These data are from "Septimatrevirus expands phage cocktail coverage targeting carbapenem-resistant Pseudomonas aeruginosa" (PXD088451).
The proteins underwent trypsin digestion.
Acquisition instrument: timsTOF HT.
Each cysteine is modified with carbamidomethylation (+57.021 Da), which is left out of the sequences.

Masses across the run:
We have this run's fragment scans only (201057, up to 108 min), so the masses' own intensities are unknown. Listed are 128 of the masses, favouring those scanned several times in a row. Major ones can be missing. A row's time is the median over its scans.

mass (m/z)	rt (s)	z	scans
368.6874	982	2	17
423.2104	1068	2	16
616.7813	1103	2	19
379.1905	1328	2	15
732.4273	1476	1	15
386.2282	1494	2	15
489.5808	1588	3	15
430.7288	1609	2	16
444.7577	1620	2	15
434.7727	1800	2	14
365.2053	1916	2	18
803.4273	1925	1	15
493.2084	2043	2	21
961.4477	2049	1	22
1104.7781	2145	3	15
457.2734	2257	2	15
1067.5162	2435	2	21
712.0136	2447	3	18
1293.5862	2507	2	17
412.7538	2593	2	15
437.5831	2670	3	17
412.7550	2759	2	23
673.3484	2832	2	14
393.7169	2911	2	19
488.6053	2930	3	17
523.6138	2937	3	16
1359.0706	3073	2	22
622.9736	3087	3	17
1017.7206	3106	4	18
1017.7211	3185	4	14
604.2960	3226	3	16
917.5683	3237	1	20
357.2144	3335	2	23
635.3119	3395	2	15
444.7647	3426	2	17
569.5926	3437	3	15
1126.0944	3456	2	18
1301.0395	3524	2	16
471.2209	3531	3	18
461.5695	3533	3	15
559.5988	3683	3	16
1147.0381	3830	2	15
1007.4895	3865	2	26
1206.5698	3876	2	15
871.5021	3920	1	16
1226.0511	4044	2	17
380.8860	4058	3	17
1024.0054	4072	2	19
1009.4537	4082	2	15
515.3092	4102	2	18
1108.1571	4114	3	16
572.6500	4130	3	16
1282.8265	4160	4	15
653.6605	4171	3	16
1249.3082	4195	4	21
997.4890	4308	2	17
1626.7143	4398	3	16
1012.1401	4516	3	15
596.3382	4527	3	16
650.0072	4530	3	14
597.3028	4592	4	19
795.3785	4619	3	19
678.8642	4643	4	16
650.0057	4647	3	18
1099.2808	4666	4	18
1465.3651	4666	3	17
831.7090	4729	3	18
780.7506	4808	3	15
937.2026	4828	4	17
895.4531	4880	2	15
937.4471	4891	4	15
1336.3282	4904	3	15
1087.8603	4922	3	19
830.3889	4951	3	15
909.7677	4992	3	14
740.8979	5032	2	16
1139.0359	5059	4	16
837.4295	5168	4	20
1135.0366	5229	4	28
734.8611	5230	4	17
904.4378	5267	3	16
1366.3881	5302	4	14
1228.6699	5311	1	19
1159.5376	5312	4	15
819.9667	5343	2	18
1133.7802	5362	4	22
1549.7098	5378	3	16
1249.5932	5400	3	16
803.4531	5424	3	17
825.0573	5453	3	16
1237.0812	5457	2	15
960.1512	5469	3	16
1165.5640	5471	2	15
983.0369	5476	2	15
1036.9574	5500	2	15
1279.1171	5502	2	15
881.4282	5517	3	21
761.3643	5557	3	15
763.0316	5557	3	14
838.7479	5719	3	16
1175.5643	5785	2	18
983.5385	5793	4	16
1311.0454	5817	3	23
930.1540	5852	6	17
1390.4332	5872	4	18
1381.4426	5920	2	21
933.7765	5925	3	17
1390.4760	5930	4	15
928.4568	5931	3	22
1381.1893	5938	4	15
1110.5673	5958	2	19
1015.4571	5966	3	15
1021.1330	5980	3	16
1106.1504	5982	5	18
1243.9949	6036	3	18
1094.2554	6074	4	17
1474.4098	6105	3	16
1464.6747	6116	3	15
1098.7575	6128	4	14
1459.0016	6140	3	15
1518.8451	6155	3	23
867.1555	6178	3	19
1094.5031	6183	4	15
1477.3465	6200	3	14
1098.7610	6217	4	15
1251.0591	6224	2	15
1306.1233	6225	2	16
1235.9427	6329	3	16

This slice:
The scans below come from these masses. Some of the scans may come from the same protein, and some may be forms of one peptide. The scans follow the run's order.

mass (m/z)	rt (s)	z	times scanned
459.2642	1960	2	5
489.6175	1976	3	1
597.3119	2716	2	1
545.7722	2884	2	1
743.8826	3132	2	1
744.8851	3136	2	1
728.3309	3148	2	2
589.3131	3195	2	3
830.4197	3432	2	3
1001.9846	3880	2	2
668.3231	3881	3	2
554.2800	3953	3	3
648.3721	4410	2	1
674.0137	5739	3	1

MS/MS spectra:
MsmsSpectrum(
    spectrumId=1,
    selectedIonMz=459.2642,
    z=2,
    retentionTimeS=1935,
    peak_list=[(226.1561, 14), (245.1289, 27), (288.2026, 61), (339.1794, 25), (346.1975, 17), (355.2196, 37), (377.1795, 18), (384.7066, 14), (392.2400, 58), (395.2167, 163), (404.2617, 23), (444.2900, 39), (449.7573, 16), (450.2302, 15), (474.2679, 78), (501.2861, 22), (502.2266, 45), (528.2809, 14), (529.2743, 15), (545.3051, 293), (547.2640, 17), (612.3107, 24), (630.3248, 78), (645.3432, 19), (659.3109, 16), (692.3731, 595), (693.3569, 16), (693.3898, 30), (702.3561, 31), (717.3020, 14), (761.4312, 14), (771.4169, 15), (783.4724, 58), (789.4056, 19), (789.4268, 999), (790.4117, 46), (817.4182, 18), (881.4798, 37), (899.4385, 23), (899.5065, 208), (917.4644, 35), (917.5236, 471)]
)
Proposed peptide: KPFAGEIR
Confidence in the match: 99%
Peak annotations:
789.43,y7+
692.37,y6+
917.52,precursor+
545.31,y5+
395.22,y7++
474.27,y4+
630.32,b6+
288.20,y2+
502.23,int(PFAGE)
245.13,int(PF)
612.31,b6-H2O+
501.29,b5+
771.42,y7-H2O+
226.16,b2+
528.28,y5-NH3+

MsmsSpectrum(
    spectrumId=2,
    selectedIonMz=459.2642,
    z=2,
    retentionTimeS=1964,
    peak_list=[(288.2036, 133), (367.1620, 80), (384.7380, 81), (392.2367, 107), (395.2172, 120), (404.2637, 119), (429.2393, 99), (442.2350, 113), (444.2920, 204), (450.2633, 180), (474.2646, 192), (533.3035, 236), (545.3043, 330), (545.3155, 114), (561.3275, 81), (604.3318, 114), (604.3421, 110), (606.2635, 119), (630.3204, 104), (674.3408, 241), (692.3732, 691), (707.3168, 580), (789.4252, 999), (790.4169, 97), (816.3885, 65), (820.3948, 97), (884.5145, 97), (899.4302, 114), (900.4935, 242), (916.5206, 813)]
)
Same precursor as scan 1 and at about the same time. Recurring here: that scan's b6+, y2+, y4+, y5+, y6+, y7+ and y7++.
Proposed peptide: KPFAGEIR
Confidence in the match: 99%
Peak annotations:
789.43,y7+
692.37,y6+
545.30,y5+
474.26,y4+
450.26,precursor-H2O++
288.20,y2+
395.22,y7++
630.32,b6+

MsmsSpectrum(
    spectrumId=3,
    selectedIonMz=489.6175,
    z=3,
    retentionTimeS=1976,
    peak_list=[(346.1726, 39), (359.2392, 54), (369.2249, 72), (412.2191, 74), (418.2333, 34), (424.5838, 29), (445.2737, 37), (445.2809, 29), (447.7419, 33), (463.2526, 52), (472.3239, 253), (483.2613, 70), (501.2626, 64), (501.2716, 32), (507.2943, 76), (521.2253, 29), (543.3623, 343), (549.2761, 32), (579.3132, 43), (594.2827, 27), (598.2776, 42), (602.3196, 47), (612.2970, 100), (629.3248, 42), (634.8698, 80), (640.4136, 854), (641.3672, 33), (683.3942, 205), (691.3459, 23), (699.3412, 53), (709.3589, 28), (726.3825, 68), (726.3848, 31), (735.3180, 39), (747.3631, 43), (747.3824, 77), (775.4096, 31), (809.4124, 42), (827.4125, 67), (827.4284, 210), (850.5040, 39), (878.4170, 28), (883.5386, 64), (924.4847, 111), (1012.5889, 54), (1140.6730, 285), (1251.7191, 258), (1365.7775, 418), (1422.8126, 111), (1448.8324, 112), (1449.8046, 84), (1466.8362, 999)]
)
Proposed peptide: TPQKEDKPAILAR
Confidence in the match: 99%
Peak annotations:
1466.84,precursor+
640.41,y6+
1365.78,y12+
543.36,y5+
1140.67,y10+
1251.72,y11-NH3+
472.32,y4+
827.43,b7+
683.39,y12++
924.48,b8+
634.87,y11++
412.22,int(DKPA)
726.38,int(PQKEDK)
883.54,y8+
359.24,y3+
1012.59,y9+
699.34,b6+
809.41,b7-H2O+

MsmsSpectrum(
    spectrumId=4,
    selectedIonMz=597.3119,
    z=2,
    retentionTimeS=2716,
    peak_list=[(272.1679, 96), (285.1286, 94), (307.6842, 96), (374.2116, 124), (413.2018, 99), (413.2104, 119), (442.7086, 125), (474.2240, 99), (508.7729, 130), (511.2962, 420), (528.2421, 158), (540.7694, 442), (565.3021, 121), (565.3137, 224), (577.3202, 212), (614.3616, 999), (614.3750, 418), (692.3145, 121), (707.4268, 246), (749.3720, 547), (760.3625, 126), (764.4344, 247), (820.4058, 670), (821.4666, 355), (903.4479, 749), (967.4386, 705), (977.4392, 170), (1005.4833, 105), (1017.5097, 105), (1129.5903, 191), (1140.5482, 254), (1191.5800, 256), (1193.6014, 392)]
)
Proposed peptide: LLM[+15.9949]AGDTSLEK
Confidence in the match: 99%
Peak annotations:
903.45,y9-CH4SO+
967.44,y9+
820.41,y8+
749.37,y7+
540.77,y10++
565.31,precursor-CH4SO++
577.32,y5+
374.21,b3+

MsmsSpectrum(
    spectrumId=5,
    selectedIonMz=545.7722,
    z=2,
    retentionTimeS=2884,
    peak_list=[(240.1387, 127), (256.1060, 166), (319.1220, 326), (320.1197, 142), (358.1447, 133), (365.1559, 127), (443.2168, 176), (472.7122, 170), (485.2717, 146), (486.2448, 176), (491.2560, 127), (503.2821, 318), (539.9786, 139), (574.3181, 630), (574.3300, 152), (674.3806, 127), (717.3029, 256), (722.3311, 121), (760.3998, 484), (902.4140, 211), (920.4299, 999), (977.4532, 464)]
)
Proposed peptide: LGCWAEQVK
Confidence in the match: 99%
Peak annotations:
920.43,y7+
574.32,y5+
760.40,y6+
977.45,y8+
503.28,y4+
717.30,b6+
902.41,y7-H2O+
485.27,y4-H2O+

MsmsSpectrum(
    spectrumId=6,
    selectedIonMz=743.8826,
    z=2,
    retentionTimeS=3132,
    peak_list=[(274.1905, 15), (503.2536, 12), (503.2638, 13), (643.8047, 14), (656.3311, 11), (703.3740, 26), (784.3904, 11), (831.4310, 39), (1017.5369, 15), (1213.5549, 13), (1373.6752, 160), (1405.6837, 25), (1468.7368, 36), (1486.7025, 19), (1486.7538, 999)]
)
Proposed peptide: LPDGSSVQSLGGDVR
Confidence in the match: 90%
Peak annotations:
1486.75,precursor+
1373.68,y14+
831.43,y8+
703.37,y7+
1017.54,y10+
274.19,y2+
1213.55,b13+
503.25,y5+
784.39,b8+
656.33,b7+

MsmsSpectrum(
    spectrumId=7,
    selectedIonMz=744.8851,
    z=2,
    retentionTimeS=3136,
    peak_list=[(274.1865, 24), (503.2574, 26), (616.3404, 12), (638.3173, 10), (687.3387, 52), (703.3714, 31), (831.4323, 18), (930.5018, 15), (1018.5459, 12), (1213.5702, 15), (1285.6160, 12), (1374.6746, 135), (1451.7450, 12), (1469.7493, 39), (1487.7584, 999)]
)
Proposed peptide: LPDGSSVQSLGGDVR isolated at M+2
Confidence in the match: 90%
Peak annotations:
687.34,y14++
703.37,y7+
503.26,y5+
274.19,y2+
831.43,y8+
1213.57,b13+
930.50,y9+
616.34,y6+
638.32,b7-H2O+

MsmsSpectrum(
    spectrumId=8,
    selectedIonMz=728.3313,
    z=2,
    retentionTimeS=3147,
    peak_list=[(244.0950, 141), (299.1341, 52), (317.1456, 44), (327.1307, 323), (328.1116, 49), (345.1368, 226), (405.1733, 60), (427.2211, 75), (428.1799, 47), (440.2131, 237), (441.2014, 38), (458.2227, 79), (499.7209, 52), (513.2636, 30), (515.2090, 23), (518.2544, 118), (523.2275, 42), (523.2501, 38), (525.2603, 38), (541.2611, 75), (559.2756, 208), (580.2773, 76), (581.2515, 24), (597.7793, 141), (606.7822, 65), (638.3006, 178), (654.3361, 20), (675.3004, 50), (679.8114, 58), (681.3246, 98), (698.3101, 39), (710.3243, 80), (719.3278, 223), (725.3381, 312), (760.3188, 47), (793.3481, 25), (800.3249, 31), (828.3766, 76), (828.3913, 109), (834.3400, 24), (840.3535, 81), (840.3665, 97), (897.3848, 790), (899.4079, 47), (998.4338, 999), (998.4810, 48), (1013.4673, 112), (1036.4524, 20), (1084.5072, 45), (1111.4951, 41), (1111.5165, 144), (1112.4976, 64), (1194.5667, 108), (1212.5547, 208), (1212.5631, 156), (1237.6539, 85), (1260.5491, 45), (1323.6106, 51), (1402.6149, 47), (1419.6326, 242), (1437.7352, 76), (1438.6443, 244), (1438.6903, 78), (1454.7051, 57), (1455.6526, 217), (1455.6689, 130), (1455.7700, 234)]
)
Proposed peptide: DQTLTGDSGGYWR
Confidence in the match: 99%
Peak annotations:
998.43,y9+
897.38,y8+
327.13,b3-H2O+
725.34,y6+
440.21,b4-H2O+
345.14,b3+
719.33,precursor-H2O++
1455.65,precursor+
559.28,b5+
638.30,y5+
1212.56,y11+
1111.52,y10+
244.10,b2+
597.78,y11-H2O++
1194.57,y11-H2O+
840.37,y7+
458.22,b4+
541.26,b5-H2O+
606.78,y11++
499.72,y9++
1323.61,y12-NH3+
328.11,b3-NH3+
317.15,a3+
441.20,b4-NH3+

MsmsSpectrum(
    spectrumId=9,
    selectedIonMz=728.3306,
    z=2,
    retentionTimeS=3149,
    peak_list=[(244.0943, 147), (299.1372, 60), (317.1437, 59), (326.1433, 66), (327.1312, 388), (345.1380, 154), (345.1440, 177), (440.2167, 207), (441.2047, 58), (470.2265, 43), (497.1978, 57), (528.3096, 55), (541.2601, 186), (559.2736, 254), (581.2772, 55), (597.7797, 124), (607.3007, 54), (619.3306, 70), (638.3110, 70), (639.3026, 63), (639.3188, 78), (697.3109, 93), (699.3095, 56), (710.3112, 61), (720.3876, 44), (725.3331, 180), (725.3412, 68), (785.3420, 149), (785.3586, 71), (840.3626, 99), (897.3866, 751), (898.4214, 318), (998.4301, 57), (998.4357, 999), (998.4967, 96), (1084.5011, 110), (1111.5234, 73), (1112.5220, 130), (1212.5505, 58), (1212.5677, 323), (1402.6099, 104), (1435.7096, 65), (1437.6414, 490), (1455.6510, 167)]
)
Same precursor as scan 8 and at about the same time. Recurring here: that scan's b5+, y5+, y6+, y7+, y8+, y9+, y10+ and y11+.
Proposed peptide: DQTLTGDSGGYWR
Confidence in the match: 99%
Peak annotations:
897.39,y8+
327.13,b3-H2O+
1212.57,y11+
559.27,b5+
440.22,b4-H2O+
541.26,b5-H2O+
725.33,y6+
1455.65,precursor+
345.14,b3+
244.09,b2+
597.78,y11-H2O++
840.36,y7+
1111.52,y10+
638.31,y5+
317.14,a3+
441.20,b4-NH3+
998.43,y9+
581.28,y4+

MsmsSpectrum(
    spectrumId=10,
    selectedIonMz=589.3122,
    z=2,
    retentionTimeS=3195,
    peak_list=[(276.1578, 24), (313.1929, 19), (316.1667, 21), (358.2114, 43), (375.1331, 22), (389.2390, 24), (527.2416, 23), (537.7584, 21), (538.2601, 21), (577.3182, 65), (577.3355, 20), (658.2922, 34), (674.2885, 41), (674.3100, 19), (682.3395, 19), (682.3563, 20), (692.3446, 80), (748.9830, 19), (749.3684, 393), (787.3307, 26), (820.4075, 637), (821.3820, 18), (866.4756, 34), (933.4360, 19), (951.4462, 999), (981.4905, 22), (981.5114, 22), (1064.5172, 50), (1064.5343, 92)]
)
Compared with scan 4, this peptide measures about 16.00 Da lighter. Shared peaks include scan 4's y5+, y7+ and y8+. Shifted by that mass: that scan's b3+ to 358.21, y9+ to 951.45.
Proposed peptide: LLMAGDTSLEK
Confidence in the match: 99%
Peak annotations:
951.45,y9+
820.41,y8+
749.37,y7+
1064.53,y10+
692.34,y6+
577.32,y5+
358.21,b3+
389.24,y3+
276.16,y2+
375.13,int(MAGD)
316.17,int(LMA)
933.44,y9-H2O+

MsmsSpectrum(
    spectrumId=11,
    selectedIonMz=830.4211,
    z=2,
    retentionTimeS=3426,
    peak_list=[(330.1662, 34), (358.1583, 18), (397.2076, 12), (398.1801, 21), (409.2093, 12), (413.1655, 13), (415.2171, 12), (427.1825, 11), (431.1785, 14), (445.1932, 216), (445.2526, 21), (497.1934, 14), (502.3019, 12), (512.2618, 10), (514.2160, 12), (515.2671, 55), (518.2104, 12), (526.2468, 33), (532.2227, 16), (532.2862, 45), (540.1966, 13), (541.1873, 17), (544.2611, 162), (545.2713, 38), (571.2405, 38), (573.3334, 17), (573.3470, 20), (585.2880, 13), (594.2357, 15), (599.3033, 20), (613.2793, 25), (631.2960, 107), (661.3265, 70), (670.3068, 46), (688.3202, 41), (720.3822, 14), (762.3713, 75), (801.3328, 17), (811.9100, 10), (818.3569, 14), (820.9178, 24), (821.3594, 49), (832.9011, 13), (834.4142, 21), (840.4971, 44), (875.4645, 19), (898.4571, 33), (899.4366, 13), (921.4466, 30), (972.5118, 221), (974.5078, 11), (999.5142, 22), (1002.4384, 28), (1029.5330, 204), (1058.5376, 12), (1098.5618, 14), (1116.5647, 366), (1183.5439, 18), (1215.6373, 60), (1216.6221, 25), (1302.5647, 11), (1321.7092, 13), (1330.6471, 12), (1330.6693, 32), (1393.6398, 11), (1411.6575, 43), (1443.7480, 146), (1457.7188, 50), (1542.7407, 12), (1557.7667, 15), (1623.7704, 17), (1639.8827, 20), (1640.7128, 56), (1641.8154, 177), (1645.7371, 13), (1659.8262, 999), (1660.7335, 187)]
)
Proposed peptide: SELDVSGPLTESGNVR
Confidence in the match: 99%
Peak annotations:
1659.83,precursor+
1116.56,y11+
972.51,y9+
445.19,b4+
1029.53,y10+
544.26,b5+
1443.75,y14+
631.30,b6+
762.37,y7+
661.33,y6+
1215.64,y12+
515.27,y10++
670.31,b7-H2O+
532.29,y5+
688.32,b7+
330.17,b3+
898.46,b9+
526.25,b5-H2O+
1330.67,y13+
613.28,b6-H2O+
999.51,b10+
445.25,y4+
875.46,y8+
1098.56,y11-H2O+
585.29,int(PLTESG)
415.22,int(LDVS)
427.18,b4-H2O+

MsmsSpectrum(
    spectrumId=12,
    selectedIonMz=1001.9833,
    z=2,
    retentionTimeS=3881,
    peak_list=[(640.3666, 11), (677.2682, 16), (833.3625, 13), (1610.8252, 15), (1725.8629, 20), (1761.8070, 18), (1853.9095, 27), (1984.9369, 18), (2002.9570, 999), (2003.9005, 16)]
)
Proposed peptide: LQAIVDSAEKDGVHFDQM
Confidence in the match: 90%
Peak annotations:
2002.96,precursor+
1853.91,b17+
1725.86,b16+
1761.81,y16+
677.27,y5+
1610.83,b15+
833.36,y7+
640.37,b6+

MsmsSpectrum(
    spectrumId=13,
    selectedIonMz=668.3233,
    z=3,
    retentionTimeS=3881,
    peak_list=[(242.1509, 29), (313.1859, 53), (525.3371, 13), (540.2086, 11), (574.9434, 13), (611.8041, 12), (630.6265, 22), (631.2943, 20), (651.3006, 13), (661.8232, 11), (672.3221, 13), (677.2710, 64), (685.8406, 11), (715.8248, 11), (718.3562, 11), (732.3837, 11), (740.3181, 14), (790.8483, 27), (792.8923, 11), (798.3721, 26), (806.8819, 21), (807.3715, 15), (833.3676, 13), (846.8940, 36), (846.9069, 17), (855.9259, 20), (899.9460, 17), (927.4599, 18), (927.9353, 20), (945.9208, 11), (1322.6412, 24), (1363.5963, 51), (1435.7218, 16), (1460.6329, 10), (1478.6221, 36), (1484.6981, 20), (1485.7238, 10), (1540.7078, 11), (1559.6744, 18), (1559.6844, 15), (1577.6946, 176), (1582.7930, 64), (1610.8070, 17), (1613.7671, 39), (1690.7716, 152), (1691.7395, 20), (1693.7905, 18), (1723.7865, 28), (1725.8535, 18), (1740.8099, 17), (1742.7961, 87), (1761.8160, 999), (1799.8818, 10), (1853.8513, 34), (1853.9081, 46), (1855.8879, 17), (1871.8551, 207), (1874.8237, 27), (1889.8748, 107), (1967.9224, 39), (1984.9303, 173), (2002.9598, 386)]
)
The same neutral mass as scan 12, at another charge and at about the same time. Recurring here: that scan's b15+, b16+, b17+, y5+, y7+ and y16+.
Proposed peptide: LQAIVDSAEKDGVHFDQM
Confidence in the match: 99%
Peak annotations:
1761.82,y16+
2002.96,precursor+
1871.86,y17-H2O+
1577.69,y14+
1690.77,y15+
1889.87,y17+
677.27,y5+
313.19,b3+
1363.60,y12+
1853.91,b17+
1478.62,y13+
242.15,b2+
630.63,y17+++
1725.85,b16+
1610.81,b15+
1559.68,y14-H2O+
833.37,y7+
525.34,b5+
732.38,b14++
540.21,y4+
1460.63,y13-H2O+

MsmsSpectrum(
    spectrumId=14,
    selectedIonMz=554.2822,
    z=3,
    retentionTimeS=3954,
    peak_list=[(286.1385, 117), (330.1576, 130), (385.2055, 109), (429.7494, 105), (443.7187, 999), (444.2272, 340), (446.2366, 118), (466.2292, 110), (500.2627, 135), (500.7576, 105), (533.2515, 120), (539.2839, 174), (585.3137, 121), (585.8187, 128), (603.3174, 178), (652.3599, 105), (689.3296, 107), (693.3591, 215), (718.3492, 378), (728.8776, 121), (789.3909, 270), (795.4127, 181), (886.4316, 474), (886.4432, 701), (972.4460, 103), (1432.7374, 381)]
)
Proposed peptide: unknown

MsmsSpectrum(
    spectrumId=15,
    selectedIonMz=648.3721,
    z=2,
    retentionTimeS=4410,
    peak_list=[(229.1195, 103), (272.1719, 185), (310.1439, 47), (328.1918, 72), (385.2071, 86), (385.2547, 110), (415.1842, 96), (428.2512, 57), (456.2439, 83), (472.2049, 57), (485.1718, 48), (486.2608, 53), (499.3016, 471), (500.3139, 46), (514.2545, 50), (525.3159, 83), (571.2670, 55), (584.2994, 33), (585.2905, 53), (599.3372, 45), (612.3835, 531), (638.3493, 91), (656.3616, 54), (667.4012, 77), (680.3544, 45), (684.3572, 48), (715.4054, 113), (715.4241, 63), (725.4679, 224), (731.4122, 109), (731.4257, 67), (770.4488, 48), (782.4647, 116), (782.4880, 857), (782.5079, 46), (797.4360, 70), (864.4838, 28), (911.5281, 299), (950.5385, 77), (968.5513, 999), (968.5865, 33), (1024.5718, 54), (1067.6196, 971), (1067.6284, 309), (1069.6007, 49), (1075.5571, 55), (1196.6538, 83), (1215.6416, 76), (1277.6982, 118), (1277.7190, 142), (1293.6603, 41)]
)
Proposed peptide: VEVGEGLLNLPR
Confidence in the match: 99%
Peak annotations:
968.55,y9+
1067.62,y10+
782.49,y7+
612.38,y5+
499.30,y4+
911.53,y8+
725.47,y6+
272.17,y2+
385.25,y3+
229.12,b2+
415.18,int(EVGE)
385.21,b4+
525.32,y10-H2O++
1196.65,y11+
950.54,y9-H2O+
328.19,b3+
797.44,b8+
571.27,b6+
656.36,a7+
1024.57,b10+
514.25,b5+
684.36,b7+

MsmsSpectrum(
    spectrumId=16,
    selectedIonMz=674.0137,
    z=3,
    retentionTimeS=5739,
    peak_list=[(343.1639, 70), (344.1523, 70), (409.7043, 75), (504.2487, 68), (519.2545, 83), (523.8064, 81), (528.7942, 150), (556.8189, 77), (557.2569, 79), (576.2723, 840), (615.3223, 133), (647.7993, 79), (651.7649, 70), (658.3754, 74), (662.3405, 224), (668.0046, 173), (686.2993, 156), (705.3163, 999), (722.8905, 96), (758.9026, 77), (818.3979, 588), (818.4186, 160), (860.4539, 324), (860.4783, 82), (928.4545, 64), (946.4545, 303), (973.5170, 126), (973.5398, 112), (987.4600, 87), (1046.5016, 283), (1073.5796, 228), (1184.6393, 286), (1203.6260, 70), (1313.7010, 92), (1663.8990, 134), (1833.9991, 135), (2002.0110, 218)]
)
Proposed peptide: ADGLFKDLLTQLEGTENR
Confidence in the match: 90%
Peak annotations:
705.32,y6+
576.27,y5+
818.40,y7+
860.45,b8+
946.45,y8+
1184.64,b11-H2O+
668.00,precursor-H2O+++
528.79,b10-H2O++
1834.00,y16+
615.32,b6-NH3+
973.54,b9+
722.89,b13++
519.25,y4+
758.90,y13++
409.70,y7++
658.38,b12++
344.15,y6-H2O++
504.25,b5+
928.45,y8-H2O+

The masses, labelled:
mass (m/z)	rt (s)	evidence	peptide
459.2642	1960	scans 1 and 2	KPFAGEIR
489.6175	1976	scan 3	TPQKEDKPAILAR
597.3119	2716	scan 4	LLM[+15.9949]AGDTSLEK
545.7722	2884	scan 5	LGCWAEQVK
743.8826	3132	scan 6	LPDGSSVQSLGGDVR
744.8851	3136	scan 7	LPDGSSVQSLGGDVR isolated at M+2
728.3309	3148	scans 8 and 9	DQTLTGDSGGYWR
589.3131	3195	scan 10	LLMAGDTSLEK
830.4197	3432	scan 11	SELDVSGPLTESGNVR
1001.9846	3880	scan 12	LQAIVDSAEKDGVHFDQM
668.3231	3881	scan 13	LQAIVDSAEKDGVHFDQM
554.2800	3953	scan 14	no label
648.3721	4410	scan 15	VEVGEGLLNLPR
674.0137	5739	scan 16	ADGLFKDLLTQLEGTENR